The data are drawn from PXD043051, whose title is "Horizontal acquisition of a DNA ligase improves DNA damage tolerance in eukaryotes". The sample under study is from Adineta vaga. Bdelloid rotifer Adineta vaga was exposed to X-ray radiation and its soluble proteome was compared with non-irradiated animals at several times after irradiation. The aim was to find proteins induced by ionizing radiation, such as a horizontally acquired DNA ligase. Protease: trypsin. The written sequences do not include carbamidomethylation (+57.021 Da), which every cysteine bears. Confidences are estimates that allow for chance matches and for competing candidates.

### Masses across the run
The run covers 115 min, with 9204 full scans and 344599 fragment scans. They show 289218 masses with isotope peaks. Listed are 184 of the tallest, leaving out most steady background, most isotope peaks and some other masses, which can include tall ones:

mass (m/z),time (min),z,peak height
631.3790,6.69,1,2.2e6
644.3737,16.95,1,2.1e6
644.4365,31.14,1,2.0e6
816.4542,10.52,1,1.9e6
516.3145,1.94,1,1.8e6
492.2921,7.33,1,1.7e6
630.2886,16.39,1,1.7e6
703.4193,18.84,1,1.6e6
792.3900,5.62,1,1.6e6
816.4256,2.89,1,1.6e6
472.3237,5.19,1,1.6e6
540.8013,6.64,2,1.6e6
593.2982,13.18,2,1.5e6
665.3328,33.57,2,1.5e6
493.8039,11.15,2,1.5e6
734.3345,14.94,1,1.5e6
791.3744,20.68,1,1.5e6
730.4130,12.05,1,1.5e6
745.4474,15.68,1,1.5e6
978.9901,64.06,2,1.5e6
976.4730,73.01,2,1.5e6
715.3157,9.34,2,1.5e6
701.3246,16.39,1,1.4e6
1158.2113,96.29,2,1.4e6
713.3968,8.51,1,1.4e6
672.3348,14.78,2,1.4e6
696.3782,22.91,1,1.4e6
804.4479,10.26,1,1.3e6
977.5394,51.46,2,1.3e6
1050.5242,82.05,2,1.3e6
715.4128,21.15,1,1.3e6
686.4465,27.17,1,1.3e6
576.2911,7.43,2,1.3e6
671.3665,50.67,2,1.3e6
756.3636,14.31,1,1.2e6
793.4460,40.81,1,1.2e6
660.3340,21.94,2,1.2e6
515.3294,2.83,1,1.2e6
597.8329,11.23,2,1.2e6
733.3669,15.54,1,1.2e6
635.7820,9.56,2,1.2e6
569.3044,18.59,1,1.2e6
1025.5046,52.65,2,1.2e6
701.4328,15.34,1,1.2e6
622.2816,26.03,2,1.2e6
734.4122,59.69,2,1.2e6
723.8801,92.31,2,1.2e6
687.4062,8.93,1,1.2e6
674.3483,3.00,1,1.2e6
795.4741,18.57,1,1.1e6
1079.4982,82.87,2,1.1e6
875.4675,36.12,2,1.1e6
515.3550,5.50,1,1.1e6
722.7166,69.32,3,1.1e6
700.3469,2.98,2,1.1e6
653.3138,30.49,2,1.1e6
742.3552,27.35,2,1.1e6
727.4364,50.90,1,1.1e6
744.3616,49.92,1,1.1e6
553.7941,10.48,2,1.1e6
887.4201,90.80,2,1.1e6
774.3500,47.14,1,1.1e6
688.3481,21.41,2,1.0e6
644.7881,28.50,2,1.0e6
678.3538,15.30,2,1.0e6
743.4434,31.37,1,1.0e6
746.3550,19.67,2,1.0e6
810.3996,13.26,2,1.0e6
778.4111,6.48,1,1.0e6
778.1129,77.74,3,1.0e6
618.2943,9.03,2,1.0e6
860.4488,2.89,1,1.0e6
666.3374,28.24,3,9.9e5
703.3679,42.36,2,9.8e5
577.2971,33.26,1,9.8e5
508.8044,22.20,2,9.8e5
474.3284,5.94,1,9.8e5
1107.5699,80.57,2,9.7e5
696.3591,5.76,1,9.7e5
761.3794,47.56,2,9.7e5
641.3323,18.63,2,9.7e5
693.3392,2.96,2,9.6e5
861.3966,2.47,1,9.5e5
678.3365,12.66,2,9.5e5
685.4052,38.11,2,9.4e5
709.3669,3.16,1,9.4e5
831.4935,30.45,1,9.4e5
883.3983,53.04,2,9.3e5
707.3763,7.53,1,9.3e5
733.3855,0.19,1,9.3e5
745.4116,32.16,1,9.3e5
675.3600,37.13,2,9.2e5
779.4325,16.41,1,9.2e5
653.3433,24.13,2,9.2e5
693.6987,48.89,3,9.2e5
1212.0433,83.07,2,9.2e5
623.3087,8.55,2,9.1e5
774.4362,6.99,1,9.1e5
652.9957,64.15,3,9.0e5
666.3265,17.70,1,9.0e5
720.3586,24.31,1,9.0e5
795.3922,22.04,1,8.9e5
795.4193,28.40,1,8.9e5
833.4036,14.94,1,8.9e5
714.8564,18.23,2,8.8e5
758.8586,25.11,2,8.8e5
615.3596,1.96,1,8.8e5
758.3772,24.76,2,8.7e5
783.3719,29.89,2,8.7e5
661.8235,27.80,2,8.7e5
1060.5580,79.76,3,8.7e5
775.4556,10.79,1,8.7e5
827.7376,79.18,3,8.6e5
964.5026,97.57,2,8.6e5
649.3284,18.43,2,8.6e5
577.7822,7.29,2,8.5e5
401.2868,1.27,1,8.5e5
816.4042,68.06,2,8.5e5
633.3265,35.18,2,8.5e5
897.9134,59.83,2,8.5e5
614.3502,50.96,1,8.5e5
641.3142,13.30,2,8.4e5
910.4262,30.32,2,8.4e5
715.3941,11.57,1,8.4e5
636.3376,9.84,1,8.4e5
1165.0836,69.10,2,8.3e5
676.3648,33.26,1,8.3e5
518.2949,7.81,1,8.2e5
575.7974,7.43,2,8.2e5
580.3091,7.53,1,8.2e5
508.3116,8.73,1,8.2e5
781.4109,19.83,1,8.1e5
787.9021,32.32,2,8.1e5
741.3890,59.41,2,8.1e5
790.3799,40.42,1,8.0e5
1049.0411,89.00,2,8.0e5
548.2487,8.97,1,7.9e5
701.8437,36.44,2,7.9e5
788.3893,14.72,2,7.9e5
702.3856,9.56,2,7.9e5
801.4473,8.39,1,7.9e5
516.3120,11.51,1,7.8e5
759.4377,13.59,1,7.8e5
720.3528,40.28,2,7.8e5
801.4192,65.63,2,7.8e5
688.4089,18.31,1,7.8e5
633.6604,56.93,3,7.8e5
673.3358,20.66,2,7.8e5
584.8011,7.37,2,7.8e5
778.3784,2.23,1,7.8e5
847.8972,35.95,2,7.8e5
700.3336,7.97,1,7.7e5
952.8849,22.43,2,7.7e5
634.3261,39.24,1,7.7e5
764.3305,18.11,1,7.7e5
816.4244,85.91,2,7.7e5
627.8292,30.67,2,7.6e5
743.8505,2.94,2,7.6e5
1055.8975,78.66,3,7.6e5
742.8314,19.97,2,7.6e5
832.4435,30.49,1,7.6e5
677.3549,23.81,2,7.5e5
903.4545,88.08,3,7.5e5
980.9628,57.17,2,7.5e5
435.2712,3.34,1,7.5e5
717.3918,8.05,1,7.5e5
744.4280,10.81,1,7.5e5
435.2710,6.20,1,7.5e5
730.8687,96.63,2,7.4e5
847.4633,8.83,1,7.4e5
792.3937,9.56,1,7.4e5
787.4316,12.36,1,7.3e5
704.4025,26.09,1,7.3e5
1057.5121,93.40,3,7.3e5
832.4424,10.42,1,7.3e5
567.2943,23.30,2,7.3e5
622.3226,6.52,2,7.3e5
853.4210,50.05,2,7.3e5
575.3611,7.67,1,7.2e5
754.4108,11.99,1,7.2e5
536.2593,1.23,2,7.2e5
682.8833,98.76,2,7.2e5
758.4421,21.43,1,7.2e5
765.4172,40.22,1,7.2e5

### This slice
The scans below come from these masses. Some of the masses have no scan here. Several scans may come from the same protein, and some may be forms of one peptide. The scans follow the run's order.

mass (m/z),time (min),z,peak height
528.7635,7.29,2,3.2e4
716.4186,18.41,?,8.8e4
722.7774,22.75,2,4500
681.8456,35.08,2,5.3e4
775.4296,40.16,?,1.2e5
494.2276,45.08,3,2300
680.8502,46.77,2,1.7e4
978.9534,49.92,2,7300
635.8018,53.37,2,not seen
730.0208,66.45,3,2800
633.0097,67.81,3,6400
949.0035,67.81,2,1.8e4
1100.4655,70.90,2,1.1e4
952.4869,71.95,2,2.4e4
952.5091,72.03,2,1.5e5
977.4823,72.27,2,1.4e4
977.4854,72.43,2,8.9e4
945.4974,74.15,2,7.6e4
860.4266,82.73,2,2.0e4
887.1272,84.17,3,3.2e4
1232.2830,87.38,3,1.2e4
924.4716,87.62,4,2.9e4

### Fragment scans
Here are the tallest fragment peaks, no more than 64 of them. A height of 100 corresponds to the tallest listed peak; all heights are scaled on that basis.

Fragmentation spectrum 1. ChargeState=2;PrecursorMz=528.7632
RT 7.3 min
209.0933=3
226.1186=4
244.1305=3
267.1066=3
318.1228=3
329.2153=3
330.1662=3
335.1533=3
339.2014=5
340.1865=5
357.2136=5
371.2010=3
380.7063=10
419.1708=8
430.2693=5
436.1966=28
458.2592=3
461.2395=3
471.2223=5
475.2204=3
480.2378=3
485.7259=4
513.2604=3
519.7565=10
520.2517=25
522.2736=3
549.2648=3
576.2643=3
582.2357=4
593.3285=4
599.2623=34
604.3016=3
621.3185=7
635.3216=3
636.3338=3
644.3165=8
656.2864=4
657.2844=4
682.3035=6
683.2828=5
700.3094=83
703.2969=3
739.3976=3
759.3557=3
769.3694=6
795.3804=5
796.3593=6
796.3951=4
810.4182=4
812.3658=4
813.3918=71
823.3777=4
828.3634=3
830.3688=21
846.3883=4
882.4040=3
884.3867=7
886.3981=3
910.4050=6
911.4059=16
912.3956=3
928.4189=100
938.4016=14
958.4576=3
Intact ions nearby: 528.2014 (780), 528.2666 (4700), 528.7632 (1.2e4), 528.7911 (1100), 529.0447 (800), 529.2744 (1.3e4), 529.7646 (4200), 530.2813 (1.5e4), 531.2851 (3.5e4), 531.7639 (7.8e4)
Assignment: KDLTYTCR, probability 99%
From: Retinoid X receptor (EDS130_LOCUS9710, A0A814SSD5, Adineta ricciae)
Peak labels: b2-18 (226.12), b2 (244.13), y2-17 (318.12), a3 (329.22), internal DLT (330.17), y2 (335.15), b3-18 (339.20), b3-17 (340.19), b3 (357.21), y3-17 (419.17), a4 (430.27), y3 (436.20), b4 (458.26), parent-18^2 (519.76), parent-17^2 (520.25), y4-17 (582.24), a5 (593.33), y4 (599.26), b5-17 (604.30), b5 (621.32), y5-18 (682.30), y5-17 (683.28), y5 (700.31), y6-18 (795.38), y6-17 (796.36), y6 (813.39), b7 (882.40), y7-18 (910.41), y7 (928.42)

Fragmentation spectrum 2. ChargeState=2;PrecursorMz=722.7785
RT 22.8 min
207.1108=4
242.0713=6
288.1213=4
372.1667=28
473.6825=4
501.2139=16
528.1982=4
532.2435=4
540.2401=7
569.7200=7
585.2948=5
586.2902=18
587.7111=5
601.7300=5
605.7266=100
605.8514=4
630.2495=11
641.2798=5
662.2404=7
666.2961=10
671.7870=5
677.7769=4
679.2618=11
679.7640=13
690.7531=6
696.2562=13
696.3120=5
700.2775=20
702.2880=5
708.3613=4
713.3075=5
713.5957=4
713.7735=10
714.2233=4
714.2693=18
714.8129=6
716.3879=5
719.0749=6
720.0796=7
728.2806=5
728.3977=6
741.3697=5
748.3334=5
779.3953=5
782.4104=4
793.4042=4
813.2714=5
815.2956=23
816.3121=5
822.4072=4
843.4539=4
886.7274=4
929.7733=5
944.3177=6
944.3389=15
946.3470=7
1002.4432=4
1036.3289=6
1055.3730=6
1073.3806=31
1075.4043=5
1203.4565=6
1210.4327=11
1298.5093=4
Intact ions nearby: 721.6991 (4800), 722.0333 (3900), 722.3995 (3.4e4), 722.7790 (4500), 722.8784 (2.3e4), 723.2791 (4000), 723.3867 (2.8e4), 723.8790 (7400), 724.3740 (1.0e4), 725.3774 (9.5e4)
Assignment: SFHEEDCSYDR, probability 99%
From: Retinoid X receptor (EDS130_LOCUS9710, A0A814SSD5, Adineta ricciae)
Peak labels: a2 (207.11), b3 (372.17), b4 (501.21), y4 (540.24), y9^2 (605.73), b5 (630.25), y10^2 (679.26), y10^2 isotope (679.76), y5 (700.28), parent-18^2 (713.77), parent-17^2 (714.27), y6 (815.30), y7 (944.34), y8-18 (1055.37), y8 (1073.38), y9 (1210.43)

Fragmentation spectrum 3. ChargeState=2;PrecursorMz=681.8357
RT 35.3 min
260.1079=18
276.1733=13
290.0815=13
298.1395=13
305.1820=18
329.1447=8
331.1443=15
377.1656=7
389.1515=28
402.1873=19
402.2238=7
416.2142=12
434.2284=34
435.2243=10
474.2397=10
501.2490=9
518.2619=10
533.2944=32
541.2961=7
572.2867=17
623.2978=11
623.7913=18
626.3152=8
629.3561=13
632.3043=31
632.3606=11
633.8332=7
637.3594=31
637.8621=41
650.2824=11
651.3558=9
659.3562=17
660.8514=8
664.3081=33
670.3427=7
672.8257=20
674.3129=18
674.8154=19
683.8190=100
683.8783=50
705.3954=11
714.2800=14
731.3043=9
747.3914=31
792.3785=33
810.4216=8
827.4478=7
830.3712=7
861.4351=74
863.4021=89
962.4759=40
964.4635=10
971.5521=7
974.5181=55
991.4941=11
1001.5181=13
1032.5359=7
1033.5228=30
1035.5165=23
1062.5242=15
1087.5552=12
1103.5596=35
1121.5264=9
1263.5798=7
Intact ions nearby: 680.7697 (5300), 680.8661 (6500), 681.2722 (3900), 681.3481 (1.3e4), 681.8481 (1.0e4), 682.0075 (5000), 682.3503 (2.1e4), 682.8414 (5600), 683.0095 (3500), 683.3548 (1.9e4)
Assignment: VCEINDVVETGK, probability 99%
From: Plus3 domain-containing protein (EDS130_LOCUS12281, A0A814D904, Adineta ricciae)
Peak labels: b2 (260.11), y3 (305.18), internal NDV (329.14), b3 (389.15), y4-18 (416.21), y4 (434.23), y5 (533.29), y11-18^2 (623.30), y11-17^2 (623.79), y11^2 (632.30), y6 (632.36), parent-18^2 (672.83), b6-17 (714.28), b6 (731.30), y7 (747.39), b7 (830.37), y8 (861.44), y9 (974.52), y10 (1103.56), y11 (1263.58)

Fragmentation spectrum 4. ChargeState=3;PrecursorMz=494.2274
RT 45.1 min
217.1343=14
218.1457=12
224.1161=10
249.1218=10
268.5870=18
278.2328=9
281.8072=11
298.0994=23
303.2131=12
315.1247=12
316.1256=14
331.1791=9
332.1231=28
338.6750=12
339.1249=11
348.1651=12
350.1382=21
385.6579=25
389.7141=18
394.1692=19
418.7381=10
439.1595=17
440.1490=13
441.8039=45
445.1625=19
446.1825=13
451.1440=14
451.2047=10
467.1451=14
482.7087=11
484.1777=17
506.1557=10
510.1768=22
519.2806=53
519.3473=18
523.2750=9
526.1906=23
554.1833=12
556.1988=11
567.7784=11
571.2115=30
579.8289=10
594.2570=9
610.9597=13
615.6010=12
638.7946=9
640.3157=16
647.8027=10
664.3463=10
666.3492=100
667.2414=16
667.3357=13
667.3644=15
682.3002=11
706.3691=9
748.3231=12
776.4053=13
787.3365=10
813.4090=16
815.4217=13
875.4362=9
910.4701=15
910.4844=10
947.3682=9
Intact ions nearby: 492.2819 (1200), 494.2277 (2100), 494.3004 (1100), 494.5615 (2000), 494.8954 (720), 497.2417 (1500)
Assignment: WCHSPFFSDVAK, probability 99%
From: a variant or close relative of Plus3 domain-containing protein (EDS130_LOCUS12281, A0A814D904, Adineta ricciae)
Peak labels: y2 (218.15), internal FSD-18 (332.12), internal FSD (350.14), b3 (484.18), y5 (519.28), y10^2 (567.78), b4 (571.21), internal PFFSD (594.26), y11-18^2 (638.79), y11^2 (647.80), y6 (666.35), y7 (813.41), y8 (910.47)

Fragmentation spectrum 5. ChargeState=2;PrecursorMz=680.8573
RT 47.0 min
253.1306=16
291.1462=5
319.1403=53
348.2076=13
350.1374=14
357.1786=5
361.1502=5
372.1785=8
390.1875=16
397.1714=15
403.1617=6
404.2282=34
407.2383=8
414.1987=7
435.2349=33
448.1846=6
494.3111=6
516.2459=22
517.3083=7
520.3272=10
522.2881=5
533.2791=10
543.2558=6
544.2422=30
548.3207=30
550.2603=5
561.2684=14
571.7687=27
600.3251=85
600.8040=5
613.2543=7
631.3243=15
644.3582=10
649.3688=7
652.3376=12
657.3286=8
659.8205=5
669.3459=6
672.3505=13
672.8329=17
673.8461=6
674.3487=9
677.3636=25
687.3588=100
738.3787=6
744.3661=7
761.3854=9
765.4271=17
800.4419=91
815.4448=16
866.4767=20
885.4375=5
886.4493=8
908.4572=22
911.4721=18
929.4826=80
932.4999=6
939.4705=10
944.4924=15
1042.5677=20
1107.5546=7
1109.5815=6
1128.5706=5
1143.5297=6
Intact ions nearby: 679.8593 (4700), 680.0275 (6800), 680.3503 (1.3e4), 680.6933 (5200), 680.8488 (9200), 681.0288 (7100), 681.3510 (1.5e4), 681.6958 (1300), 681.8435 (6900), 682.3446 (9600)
Assignment: FGNLEISPIHPH, probability 99%
From: thioredoxin-disulfide reductase (NADPH) (EDS130_LOCUS8127, A0A813XFU9, Adineta ricciae)
Peak labels: y2 (253.13), a3 (291.15), b3 (319.14), internal NLE (357.18), y3-18 (372.18), y3 (390.19), internal GNLE (414.20), internal SPIH (435.23), b5-18 (543.26), b5-17 (544.24), b5 (561.27), y5 (600.33), b6-17 (657.33), y6-18 (669.35), parent-17^2 (672.35), b6 (674.35), y6 (687.36), b7-17 (744.37), b7 (761.39), y7 (800.44), y8-18 (911.47), y8 (929.48), y9 (1042.57)

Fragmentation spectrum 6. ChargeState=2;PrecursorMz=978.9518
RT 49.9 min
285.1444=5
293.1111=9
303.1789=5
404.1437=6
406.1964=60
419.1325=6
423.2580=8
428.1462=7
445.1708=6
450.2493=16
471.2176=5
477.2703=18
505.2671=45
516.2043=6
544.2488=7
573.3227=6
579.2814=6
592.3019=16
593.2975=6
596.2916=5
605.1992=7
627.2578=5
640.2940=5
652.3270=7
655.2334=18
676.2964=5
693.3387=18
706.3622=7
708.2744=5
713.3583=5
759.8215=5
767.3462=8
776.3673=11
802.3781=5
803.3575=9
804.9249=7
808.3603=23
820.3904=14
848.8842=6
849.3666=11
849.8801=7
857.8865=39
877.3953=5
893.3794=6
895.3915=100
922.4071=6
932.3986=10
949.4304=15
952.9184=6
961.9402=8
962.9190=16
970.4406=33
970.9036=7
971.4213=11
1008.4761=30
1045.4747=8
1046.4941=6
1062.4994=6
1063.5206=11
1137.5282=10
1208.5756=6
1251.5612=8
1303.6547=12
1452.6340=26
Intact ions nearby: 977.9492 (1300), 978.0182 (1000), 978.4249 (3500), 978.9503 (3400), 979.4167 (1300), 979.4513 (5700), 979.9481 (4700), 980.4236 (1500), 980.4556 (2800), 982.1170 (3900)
Assignment: LEYVSNNEISDNEFQR, probability 99%
From: Plus3 domain-containing protein (EDS130_LOCUS12281, A0A814D904, Adineta ricciae)
Peak labels: y2 (303.18), b3 (406.20), internal SNNE (445.17), y3 (450.25), internal NNEI (471.22), a4 (477.27), b4 (505.27), y4 (579.28), b5 (592.30), y5-17 (676.30), y5 (693.34), y13-18^2 (767.35), y13^2 (776.37), b7-18 (802.38), b7-17 (803.36), y6 (808.36), b7 (820.39), y14-18^2 (848.88), y14-17^2 (849.37), y14^2 (857.89), y7-18 (877.40), y7 (895.39), y15^2 (922.41), b8-17 (932.40), b8 (949.43), parent-17^2 (970.44), y8 (1008.48), b9-17 (1045.47), b9 (1062.50), y9 (1137.53), y10 (1251.56), y12 (1452.63)

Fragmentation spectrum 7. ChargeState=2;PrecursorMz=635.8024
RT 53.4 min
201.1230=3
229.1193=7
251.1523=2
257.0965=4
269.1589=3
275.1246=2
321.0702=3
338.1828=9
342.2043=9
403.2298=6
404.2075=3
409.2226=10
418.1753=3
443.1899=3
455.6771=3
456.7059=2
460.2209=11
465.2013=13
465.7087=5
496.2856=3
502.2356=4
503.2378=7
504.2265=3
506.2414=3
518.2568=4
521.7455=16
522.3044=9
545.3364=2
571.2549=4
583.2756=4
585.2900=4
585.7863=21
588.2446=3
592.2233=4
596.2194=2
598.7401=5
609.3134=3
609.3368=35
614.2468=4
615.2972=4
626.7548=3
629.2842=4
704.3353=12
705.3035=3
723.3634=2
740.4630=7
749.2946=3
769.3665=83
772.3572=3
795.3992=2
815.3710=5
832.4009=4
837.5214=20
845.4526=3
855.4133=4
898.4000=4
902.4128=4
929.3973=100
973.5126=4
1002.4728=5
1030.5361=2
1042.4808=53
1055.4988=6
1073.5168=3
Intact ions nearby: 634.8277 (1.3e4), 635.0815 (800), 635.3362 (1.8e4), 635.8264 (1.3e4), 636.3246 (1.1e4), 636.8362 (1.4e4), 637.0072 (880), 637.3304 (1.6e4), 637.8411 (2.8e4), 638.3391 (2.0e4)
Assignment: DILCCSLAYR, probability 99%
From: Retinoid X receptor (EDS130_LOCUS9710, A0A814SSD5, Adineta ricciae)
Peak labels: a2 (201.12), b2 (229.12), internal CC (321.07), y2 (338.18), b3 (342.20), y3 (409.22), y7^2 (465.20), b4 (502.24), y8^2 (521.75), y4 (522.30), y5 (609.34), b6 (749.29), y6 (769.37), y7 (929.40), y8 (1042.48)

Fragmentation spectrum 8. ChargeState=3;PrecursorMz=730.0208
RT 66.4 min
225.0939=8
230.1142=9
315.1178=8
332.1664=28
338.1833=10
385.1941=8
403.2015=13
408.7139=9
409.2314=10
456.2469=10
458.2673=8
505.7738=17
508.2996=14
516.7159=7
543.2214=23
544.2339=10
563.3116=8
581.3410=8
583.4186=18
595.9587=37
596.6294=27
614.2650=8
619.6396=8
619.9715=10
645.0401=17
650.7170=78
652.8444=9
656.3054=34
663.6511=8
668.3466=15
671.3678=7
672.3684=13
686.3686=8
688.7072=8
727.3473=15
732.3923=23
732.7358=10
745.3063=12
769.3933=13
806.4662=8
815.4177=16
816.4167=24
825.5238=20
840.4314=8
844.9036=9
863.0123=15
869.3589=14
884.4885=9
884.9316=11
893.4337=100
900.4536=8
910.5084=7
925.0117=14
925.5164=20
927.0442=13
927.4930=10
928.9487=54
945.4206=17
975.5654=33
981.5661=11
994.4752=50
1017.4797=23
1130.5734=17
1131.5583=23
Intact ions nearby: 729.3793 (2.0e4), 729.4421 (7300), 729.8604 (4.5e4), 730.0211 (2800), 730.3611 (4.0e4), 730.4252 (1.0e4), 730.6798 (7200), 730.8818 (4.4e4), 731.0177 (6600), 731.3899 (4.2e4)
Assignment: SIMAPDCGLILSDGSYVRPH, probability 99%
From: Retinoid X receptor (EDS130_LOCUS9710, A0A814SSD5, Adineta ricciae)
Peak labels: b3 (332.17), b4-18 (385.19), b4 (403.20), y3 (409.23), y4 (508.30), internal PDCGL (543.22), y17^3 (619.64), y17^3 isotope (619.97), internal PDCGLI (656.31), y5 (671.37), y7 (815.42), y15^2 (844.90), y16-17^2 (884.93), y16^2 (893.43), y17^2 (928.95), b9 (945.42), y18^2 (994.48), y9 (1017.48), y10 (1130.57)

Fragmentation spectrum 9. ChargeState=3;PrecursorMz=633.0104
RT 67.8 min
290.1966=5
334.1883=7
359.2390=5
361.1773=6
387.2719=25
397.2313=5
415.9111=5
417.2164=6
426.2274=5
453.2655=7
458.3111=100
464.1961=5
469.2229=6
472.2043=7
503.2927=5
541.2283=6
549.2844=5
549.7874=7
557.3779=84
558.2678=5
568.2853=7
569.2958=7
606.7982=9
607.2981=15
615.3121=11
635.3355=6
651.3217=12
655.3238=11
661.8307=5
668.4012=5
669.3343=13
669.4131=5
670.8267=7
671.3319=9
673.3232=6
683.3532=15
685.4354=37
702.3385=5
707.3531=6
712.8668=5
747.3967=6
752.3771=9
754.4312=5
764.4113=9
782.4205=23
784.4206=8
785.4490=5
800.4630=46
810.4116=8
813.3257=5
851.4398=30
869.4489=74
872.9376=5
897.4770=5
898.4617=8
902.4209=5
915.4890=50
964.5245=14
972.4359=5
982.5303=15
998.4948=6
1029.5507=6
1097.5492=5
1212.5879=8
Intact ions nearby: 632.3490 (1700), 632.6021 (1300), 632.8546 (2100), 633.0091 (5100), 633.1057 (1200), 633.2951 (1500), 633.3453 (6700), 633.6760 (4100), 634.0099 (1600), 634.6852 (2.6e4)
Assignment: VPHFSTLSLDDQVALVR, probability 99%
From: Retinoid X receptor (EDS130_LOCUS9710, A0A814SSD5, Adineta ricciae)
Peak labels: b3 (334.19), y3 (387.27), b8-18^2 (426.23), y4 (458.31), internal PHFS (469.22), internal LDDQ (472.20), b10^2 (549.28), y10-17^2 (549.79), y5 (557.38), b5 (568.29), b11^2 (606.80), b6-18 (651.32), y6-17 (668.40), b6 (669.33), b12^2 (670.83), b12^2 isotope (671.33), internal PHFSTL (683.35), y6 (685.44), b7-18 (764.41), b7 (782.42), y7 (800.46), b8-18 (851.44), b8 (869.45), y8-18 (897.48), y8-17 (898.46), y8 (915.49), b9-18 (964.52), b9 (982.53), b11 (1212.59)

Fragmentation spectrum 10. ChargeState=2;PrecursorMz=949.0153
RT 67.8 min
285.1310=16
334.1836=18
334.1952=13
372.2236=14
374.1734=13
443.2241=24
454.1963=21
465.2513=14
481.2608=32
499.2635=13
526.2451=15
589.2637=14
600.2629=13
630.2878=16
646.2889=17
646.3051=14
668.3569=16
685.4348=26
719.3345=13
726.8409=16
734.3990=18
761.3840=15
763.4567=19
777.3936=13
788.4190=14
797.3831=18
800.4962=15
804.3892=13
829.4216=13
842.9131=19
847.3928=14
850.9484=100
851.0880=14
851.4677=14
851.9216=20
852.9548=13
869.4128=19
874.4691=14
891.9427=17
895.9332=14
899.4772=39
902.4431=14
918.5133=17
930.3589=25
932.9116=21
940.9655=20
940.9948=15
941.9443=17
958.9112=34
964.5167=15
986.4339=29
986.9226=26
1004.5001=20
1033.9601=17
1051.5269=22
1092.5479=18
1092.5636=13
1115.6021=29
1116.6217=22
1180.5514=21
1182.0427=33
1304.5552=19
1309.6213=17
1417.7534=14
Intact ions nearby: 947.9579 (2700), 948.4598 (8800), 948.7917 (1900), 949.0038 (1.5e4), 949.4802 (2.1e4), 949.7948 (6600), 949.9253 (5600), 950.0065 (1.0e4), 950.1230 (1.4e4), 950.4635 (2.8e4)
Assignment: VPHFSTLSLDDQVALVR, probability 90%
From: Retinoid X receptor (EDS130_LOCUS9710, A0A814SSD5, Adineta ricciae)
Peak labels: b3 (334.18), y6 (685.43), y15^2 (850.95), b16-18^2 (852.95), y16^2 (899.48), b9-18 (964.52), y10 (1115.60)

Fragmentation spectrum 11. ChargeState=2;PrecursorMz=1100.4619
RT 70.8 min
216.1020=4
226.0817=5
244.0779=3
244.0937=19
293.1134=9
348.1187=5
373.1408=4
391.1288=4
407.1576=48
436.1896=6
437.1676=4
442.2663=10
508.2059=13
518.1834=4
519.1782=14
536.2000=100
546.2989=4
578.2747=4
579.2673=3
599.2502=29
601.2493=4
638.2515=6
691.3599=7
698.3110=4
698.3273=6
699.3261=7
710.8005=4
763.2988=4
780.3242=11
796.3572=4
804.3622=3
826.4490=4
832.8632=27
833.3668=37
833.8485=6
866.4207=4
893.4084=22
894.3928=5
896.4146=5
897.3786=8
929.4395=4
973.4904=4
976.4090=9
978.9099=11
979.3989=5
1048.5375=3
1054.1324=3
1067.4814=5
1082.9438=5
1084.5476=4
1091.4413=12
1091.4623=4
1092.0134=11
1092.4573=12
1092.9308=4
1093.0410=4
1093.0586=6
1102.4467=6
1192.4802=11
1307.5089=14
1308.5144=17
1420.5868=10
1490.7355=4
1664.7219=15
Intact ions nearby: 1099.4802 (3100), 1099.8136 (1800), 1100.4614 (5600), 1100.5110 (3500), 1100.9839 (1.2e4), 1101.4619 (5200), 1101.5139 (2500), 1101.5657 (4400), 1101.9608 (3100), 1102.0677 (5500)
Assignment: NEYEPFIDTDYDVYCEK, probability 99%
From: OTU domain-containing protein (BJG266_LOCUS21317, A0A814P5X0, Adineta steineri)
Peak labels: a2 (216.10), b2-18 (226.08), b2 (244.09), internal EY (293.11), b3 (407.16), y3 (436.19), a4 (508.21), b4-18 (518.18), b4-17 (519.18), b4 (536.20), y4 (599.25), y5 (698.31), y11^2 (710.80), b6-17 (763.30), b6 (780.32), y13^2 (832.86), y13^2 isotope (833.37), b7 (893.41), y14^2 (897.38), y7 (976.41), y15^2 (978.91), y8 (1091.44), b9-18 (1091.46), b9-17 (1092.46), y9 (1192.48), y10 (1307.51), y10 isotope (1308.51), y11 (1420.59), y13 (1664.72)

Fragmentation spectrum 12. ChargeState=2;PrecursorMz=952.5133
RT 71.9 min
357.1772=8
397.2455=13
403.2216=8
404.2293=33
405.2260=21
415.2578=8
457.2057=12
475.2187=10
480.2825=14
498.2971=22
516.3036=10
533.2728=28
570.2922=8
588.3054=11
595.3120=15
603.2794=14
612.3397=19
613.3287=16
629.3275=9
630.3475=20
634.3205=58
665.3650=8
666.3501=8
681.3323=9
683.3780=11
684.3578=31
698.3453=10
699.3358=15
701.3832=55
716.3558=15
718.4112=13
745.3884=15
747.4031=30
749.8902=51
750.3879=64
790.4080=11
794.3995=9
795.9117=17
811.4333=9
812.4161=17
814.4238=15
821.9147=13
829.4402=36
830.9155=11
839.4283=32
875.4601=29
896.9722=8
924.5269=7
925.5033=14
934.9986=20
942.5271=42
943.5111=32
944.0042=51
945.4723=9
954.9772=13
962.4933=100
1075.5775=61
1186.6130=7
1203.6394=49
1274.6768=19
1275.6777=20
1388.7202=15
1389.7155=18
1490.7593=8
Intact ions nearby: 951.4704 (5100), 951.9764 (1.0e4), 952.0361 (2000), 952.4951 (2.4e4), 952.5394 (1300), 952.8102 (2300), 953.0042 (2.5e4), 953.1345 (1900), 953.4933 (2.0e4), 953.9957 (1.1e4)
Assignment: unidentified

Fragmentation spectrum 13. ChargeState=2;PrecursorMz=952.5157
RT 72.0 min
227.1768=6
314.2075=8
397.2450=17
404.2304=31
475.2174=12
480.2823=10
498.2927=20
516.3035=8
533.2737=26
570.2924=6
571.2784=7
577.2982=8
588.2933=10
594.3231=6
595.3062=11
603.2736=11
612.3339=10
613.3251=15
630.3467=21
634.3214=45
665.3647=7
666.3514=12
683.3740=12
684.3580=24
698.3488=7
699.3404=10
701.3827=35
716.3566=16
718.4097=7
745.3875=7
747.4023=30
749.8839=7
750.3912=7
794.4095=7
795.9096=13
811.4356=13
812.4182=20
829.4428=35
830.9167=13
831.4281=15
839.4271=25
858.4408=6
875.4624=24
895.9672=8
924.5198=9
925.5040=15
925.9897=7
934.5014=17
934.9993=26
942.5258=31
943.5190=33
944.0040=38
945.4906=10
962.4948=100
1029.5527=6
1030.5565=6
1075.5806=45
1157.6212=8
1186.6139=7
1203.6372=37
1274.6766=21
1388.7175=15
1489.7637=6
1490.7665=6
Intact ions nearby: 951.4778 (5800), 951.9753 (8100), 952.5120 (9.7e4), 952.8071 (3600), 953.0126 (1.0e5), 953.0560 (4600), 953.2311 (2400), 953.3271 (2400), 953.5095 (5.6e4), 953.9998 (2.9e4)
Assignment: unassigned

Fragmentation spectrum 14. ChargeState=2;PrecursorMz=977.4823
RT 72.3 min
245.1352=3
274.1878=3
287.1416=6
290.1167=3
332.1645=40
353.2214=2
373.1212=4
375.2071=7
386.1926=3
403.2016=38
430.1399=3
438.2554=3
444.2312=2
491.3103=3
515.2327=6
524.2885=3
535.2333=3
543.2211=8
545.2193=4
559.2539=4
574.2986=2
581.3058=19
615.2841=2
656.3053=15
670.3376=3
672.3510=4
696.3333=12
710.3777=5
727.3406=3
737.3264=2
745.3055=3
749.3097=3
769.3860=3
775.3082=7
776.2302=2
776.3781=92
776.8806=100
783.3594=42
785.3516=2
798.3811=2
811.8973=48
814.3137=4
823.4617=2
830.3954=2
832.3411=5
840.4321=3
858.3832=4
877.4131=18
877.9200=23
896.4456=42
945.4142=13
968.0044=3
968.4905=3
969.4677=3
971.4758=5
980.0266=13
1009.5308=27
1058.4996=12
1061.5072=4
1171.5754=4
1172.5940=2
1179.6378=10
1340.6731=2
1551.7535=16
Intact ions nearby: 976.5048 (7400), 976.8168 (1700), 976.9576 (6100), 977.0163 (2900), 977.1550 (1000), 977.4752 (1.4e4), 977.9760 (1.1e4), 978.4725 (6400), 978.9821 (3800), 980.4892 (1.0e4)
Against scan 8, the neutral mass is about 234.09 Da lighter. Recurring here: scan 8's b3, b4 and b9. Moved by the same mass, divided by the ion's charge: scan 8's y16^2 to 776.38 (y14^2 here), y17^2 to 811.90 (y15^2 here), y18^2 to 877.41 (y16^2 here).
Assignment: SIMAPDCGLILSDGSYVR, probability 99%
From: Retinoid X receptor (EDS130_LOCUS9710, A0A814SSD5, Adineta ricciae)
Peak labels: y2 (274.19), b3 (332.16), internal PDC (373.12), a4 (375.21), b4 (403.20), internal PDCG (430.14), internal CGLI (444.23), y4 (524.29), internal PDCGL (543.22), y5 (581.31), b6 (615.28), internal PDCGLI (656.31), y12^2 (670.34), y6 (696.33), b7 (775.31), y14^2 (776.38), y14^2 isotope (776.88), y7 (783.36), y15^2 (811.90), b8-18 (814.31), b8 (832.34), y16^2 (877.41), y16^2 isotope (877.92), y8 (896.45), b9 (945.41), y9 (1009.53), b10 (1058.50), b11 (1171.58), y11 (1179.64), y14 (1551.75)

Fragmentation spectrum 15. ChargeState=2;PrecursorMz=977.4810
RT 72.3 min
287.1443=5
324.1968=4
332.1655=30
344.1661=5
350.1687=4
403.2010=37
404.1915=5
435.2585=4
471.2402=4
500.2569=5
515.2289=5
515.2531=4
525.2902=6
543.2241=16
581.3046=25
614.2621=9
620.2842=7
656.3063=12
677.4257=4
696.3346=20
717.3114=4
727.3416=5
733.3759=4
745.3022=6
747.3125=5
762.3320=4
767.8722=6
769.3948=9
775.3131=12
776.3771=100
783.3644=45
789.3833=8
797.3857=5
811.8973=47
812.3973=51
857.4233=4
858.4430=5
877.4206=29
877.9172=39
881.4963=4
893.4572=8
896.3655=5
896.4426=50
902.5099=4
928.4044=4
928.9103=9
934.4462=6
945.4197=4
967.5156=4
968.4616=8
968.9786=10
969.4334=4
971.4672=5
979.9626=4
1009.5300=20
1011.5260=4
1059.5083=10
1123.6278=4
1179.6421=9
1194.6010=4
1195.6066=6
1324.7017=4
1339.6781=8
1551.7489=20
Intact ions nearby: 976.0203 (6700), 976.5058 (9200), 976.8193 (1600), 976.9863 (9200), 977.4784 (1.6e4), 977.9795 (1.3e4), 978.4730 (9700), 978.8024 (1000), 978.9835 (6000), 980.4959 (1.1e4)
The same precursor as scan 14 and at about the same time. Recurring here: scan 14's y7, y8, y9, y11, y14, y14^2, y15^2 and y16^2.
Assignment: SIMAPDCGLILSDGSYVR, probability 99%
From: Retinoid X receptor (EDS130_LOCUS9710, A0A814SSD5, Adineta ricciae)
Peak labels: b3 (332.17), internal SYV (350.17), b4 (403.20), b5 (500.26), internal PDCGL (543.22), y5 (581.30), internal PDCGLI (656.31), y6 (696.33), y14-17^2 (767.87), b7 (775.31), y14^2 (776.38), y7 (783.36), y15^2 (811.90), y15^2 isotope (812.40), y16^2 (877.42), y16^2 isotope (877.92), y8 (896.44), b9 (945.42), parent-18^2 (968.46), y9 (1009.53), y11 (1179.64), y12 (1339.68), y14 (1551.75)

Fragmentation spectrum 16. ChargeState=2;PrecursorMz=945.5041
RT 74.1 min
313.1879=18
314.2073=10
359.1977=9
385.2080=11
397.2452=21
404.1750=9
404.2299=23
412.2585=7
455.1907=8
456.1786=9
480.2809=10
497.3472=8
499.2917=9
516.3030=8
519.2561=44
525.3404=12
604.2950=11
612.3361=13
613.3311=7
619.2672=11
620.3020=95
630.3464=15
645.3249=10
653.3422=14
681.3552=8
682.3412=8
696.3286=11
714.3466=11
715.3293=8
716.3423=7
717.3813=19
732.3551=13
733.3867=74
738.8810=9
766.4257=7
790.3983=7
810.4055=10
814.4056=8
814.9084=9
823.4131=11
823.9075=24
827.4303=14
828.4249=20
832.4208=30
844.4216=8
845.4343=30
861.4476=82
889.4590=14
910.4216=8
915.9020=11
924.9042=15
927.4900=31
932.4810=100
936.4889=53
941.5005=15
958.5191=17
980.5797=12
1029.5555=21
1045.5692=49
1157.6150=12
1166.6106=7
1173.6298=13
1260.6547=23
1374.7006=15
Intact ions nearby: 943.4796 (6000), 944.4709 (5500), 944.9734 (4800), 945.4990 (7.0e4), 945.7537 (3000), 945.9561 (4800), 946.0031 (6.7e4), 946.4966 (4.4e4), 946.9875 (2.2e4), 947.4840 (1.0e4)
Assignment: LLSTTNSQLAQLTDWAK, probability 99%
From: Retinoid X receptor (EDS130_LOCUS9710, A0A814SSD5, Adineta ricciae)
Peak labels: b3 (314.21), b4-18 (397.25), internal STTN (404.18), y3 (404.23), b5 (516.30), y4 (519.26), b6-18 (612.34), y5 (620.30), b6 (630.35), b7 (717.38), y6 (733.39), y15-18^2 (823.41), y15-17^2 (823.91), b8-18 (827.43), y15^2 (832.42), y7-17 (844.42), b8 (845.43), y7 (861.45), y8 (932.48), parent-18^2 (936.49), b9-17 (941.50), b9 (958.52), b10 (1029.56), y9 (1045.57), b11 (1157.62), y10 (1173.63), y11 (1260.65), y12 (1374.70)
Likely co-fragmented peptide: LAQVLGGEIVSTFDTPDK, charge 2, m/z 945.50; its peaks: b3 (313.19), b4 (412.26), b5 (525.34), b10 (980.58)

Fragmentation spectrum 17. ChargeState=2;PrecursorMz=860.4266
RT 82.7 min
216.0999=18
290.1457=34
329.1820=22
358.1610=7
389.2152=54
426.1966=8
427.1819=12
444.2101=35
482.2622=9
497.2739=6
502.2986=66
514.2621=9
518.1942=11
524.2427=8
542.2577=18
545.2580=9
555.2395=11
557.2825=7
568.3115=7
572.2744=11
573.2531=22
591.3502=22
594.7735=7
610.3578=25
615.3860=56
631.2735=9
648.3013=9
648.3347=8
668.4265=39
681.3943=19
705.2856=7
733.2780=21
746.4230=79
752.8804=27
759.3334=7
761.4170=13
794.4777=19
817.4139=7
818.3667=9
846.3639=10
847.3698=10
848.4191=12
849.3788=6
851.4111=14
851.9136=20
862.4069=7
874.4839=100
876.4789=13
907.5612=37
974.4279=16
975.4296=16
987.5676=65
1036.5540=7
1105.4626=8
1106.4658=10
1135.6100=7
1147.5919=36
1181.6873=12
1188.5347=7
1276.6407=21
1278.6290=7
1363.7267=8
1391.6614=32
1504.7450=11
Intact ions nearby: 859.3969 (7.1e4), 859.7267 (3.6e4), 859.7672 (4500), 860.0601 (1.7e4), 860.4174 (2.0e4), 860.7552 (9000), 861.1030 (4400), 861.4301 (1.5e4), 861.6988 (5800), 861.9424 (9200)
Assignment: SQLDECLQMLLVDR, probability 65% or SQIDECLQMLLVDR, probability 30%
From: Septin-type G domain-containing protein (EDS130_LOCUS32846, A0A815GU73, Adineta ricciae)
Peak labels (first sequence): b2 (216.10), y2 (290.15), b3 (329.18), internal LDE (358.16), y3 (389.22), b4-18 (426.20), b4-17 (427.18), b4 (444.21), y4 (502.30), internal LDEC (518.19), a5 (545.26), b5-18 (555.24), b5 (573.25), y5 (615.39), a6 (705.29), b6 (733.28), y6 (746.42), y12^2 (752.88), a7 (818.37), b7 (846.36), b7 isotope (847.37), parent-18^2 (851.41), parent-17^2 (851.91), y7 (874.48), b8 (974.43), b8 isotope (975.43), y8 (987.57), b9 (1105.46), b9 isotope (1106.47), y9 (1147.59), y10 (1276.64), y11 (1391.66), y12 (1504.75)

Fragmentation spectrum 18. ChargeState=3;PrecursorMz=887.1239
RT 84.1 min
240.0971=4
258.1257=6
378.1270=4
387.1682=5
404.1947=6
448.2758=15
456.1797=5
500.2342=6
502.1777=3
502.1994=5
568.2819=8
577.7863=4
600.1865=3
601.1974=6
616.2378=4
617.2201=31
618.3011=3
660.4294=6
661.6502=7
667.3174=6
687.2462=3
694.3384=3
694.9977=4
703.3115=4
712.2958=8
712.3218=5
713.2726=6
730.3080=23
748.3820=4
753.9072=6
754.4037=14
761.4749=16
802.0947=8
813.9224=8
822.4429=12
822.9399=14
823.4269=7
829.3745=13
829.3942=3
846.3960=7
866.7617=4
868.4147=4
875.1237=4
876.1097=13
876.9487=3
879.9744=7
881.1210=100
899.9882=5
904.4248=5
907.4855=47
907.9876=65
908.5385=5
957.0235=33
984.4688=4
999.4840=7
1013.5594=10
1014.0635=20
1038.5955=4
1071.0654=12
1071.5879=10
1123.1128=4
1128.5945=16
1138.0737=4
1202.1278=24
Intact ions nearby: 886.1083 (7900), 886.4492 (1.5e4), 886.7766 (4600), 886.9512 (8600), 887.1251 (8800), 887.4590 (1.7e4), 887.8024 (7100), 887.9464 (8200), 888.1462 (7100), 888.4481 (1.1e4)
Assignment: unassigned

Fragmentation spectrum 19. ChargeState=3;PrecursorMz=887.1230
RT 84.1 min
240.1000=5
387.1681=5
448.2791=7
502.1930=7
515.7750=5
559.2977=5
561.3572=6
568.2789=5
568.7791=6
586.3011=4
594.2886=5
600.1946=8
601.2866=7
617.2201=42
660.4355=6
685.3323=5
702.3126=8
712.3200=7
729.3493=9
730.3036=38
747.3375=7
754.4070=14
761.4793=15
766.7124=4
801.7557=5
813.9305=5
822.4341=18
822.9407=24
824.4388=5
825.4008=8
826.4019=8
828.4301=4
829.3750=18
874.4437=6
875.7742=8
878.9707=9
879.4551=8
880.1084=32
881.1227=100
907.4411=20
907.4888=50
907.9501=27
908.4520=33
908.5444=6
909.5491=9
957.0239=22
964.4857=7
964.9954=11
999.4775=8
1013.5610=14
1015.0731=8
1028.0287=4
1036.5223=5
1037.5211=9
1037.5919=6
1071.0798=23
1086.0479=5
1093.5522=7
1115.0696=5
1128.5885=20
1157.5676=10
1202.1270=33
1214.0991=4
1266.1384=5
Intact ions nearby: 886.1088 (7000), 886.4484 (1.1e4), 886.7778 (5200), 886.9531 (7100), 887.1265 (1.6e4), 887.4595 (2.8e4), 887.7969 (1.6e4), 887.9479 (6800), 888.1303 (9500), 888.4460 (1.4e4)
Assignment: none found

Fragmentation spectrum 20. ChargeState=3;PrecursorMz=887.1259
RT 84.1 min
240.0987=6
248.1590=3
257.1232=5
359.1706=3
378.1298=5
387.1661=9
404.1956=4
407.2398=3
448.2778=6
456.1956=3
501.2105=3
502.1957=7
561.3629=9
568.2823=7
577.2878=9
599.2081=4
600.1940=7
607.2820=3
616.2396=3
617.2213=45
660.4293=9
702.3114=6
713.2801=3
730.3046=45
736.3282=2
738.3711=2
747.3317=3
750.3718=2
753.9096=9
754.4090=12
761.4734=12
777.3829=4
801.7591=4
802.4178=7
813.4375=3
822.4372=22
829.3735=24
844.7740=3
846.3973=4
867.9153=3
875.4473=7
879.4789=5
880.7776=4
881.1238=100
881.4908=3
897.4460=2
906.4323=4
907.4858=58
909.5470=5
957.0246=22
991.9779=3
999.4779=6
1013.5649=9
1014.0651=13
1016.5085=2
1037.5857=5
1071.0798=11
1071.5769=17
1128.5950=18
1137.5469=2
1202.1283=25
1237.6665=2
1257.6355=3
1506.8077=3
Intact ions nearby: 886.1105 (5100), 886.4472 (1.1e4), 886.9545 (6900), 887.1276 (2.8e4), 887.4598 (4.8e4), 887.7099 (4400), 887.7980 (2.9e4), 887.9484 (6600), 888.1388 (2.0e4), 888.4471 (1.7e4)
Assignment: not identified

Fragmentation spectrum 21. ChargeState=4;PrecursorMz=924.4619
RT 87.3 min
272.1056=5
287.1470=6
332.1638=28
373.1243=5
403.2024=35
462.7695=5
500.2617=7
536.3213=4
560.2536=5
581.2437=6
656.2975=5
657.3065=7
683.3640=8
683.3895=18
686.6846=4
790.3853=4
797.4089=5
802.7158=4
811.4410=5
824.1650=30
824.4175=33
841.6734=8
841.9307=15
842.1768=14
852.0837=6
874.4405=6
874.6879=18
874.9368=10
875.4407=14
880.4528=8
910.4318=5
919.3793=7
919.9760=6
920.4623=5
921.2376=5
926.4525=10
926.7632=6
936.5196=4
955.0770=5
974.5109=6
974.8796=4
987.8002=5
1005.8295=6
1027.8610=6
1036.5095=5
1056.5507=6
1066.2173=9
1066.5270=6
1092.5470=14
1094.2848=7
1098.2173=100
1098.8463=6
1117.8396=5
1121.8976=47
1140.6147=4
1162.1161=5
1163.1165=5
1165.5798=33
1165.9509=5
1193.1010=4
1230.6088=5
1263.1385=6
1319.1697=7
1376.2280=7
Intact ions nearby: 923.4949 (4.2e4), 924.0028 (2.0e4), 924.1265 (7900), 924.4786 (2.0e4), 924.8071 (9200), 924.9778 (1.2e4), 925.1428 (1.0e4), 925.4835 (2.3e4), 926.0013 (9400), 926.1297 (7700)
Relative to scan 8, the neutral mass is about 1506.78 Da heavier. Shared peaks include scan 8's b3 and b4. Shifted by that mass, divided by the ion's charge: that scan's y17^3 to 1121.90 (y30^3 here).
Assignment: SIMAPDCGLILSDGSYVRPHTAVDQSLQFFITR, probability 90%
From: Retinoid X receptor (EDS130_LOCUS9710, A0A814SSD5, Adineta ricciae)
Peak labels: b3 (332.16), b4 (403.20), y7^2 (462.77), b5 (500.26), y4 (536.32), y5 (683.39), y6 (811.44), y30^4 (841.67), y30^4 isotope (841.93), y30^4 2nd isotope (842.18), y31^4 (874.44), y31^4 isotope (874.69), y31^4 2nd isotope (874.94), y15^2 (880.45), parent-18^4 (919.98), y29^3 (1098.22), y30^3 (1121.90), y31^3 (1165.58), y23^2 (1319.17)

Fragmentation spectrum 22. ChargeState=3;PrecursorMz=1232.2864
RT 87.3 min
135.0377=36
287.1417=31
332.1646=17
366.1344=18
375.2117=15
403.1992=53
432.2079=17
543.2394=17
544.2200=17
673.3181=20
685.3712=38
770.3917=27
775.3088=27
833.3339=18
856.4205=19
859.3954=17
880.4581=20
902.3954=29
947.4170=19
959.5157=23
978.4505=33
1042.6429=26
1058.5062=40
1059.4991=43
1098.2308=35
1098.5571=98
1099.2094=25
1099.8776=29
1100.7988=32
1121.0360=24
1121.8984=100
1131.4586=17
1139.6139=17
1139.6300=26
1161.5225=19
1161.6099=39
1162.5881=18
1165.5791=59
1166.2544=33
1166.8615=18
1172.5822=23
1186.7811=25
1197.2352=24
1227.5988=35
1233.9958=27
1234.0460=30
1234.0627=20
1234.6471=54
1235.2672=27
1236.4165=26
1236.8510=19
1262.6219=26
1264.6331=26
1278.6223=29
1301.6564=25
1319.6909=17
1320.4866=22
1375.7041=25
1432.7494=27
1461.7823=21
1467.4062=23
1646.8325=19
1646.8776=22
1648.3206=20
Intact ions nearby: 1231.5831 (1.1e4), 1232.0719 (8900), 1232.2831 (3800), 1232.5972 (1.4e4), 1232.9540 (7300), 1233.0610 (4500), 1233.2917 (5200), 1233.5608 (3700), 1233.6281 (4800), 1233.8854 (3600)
The same neutral mass as scan 21, in a different charge state and at about the same time. Recurring here: scan 21's b3, b4, y15^2, y30^3 and y31^3.
Assignment: SIMAPDCGLILSDGSYVRPHTAVDQSLQFFITR, probability 90%
From: Retinoid X receptor (EDS130_LOCUS9710, A0A814SSD5, Adineta ricciae)
Peak labels: b3 (332.16), b4 (403.20), b7 (775.31), y15^2 (880.46), b10 (1058.51), y30^3 (1121.90), y9 (1139.61), y20^2 (1161.61), y31^3 (1165.58), y22^2 (1262.62), b24^2 (1278.62), y24^2 (1375.70), y29^2 (1646.83)

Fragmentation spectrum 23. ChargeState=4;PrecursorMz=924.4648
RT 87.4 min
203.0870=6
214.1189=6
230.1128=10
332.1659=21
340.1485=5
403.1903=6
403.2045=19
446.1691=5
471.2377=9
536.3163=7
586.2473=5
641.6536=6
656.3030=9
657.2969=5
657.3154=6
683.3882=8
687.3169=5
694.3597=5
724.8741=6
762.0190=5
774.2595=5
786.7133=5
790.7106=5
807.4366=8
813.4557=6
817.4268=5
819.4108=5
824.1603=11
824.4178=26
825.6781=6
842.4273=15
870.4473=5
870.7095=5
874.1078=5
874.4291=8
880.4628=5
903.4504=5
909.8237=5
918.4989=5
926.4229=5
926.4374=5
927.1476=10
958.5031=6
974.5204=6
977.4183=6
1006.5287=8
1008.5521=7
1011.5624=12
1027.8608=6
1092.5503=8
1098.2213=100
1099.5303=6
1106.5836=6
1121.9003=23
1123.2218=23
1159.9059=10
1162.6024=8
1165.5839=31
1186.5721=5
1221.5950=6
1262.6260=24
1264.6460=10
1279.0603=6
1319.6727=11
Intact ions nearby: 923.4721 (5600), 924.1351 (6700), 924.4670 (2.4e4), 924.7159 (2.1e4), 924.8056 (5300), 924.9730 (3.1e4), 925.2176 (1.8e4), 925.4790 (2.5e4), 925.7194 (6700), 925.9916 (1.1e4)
The same neutral mass as scan 22, at another charge and at about the same time. Recurring here: scan 22's b3, b4, y15^2, y22^2, y30^3 and y31^3.
Assignment: SIMAPDCGLILSDGSYVRPHTAVDQSLQFFITR, probability 90%
From: Retinoid X receptor (EDS130_LOCUS9710, A0A814SSD5, Adineta ricciae)
Peak labels: b3 (332.17), b4 (403.20), internal DCGL (446.17), y4 (536.32), y5 (683.39), y15^2 (880.46), y16^2 (958.50), y8 (1011.56), y29^3 (1098.22), y30^3 (1121.90), y31^3 (1165.58), y22^2 (1262.63)

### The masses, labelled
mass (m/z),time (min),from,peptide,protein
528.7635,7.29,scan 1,KDLTYTCR,Retinoid X receptor (A0A814SSD5)
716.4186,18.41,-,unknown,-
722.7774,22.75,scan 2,SFHEEDCSYDR,Retinoid X receptor (A0A814SSD5)
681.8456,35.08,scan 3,VCEINDVVETGK,Plus3 domain-containing protein (A0A814D904)
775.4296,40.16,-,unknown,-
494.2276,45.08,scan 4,WCHSPFFSDVAK,a variant or close relative of Plus3 domain-containing protein (A0A814D904)
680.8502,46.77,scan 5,FGNLEISPIHPH,thioredoxin-disulfide reductase (NADPH) (A0A813XFU9)
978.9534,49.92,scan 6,LEYVSNNEISDNEFQR,Plus3 domain-containing protein (A0A814D904)
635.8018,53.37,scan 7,DILCCSLAYR,Retinoid X receptor (A0A814SSD5)
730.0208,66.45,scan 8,SIMAPDCGLILSDGSYVRPH,Retinoid X receptor (A0A814SSD5)
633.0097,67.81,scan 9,VPHFSTLSLDDQVALVR,Retinoid X receptor (A0A814SSD5)
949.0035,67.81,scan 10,VPHFSTLSLDDQVALVR,Retinoid X receptor (A0A814SSD5)
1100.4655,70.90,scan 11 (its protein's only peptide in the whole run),NEYEPFIDTDYDVYCEK,OTU domain-containing protein (A0A814P5X0) (rests on one peptide)
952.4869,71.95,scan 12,unknown,-
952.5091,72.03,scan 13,unknown,-
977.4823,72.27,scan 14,SIMAPDCGLILSDGSYVR,Retinoid X receptor (A0A814SSD5)
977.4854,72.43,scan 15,SIMAPDCGLILSDGSYVR,Retinoid X receptor (A0A814SSD5)
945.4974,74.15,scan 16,LLSTTNSQLAQLTDWAK,Retinoid X receptor (A0A814SSD5)
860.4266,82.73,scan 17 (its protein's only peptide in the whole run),SQLDECLQMLLVDR (I or L uncertain),Septin-type G domain-containing protein (A0A815GU73) (rests on one peptide)
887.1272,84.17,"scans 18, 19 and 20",unknown,-
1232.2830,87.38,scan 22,SIMAPDCGLILSDGSYVRPHTAVDQSLQFFITR,Retinoid X receptor (A0A814SSD5)
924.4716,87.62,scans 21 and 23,SIMAPDCGLILSDGSYVRPHTAVDQSLQFFITR,Retinoid X receptor (A0A814SSD5)

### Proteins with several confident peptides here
- Scans 1, 2, 7, 8, 9, 10, 14, 15, 16, 21, 22 and 23: 8 peptides of Retinoid X receptor (EDS130_LOCUS9710, A0A814SSD5, Adineta ricciae). These scans cover residues 124-131, 226-253, 255-271 and 276-318 of its 428 residues.
- Scans 3, 4 and 6: 3 peptides of Plus3 domain-containing protein (EDS130_LOCUS12281, A0A814D904, Adineta ricciae) or of its close relatives.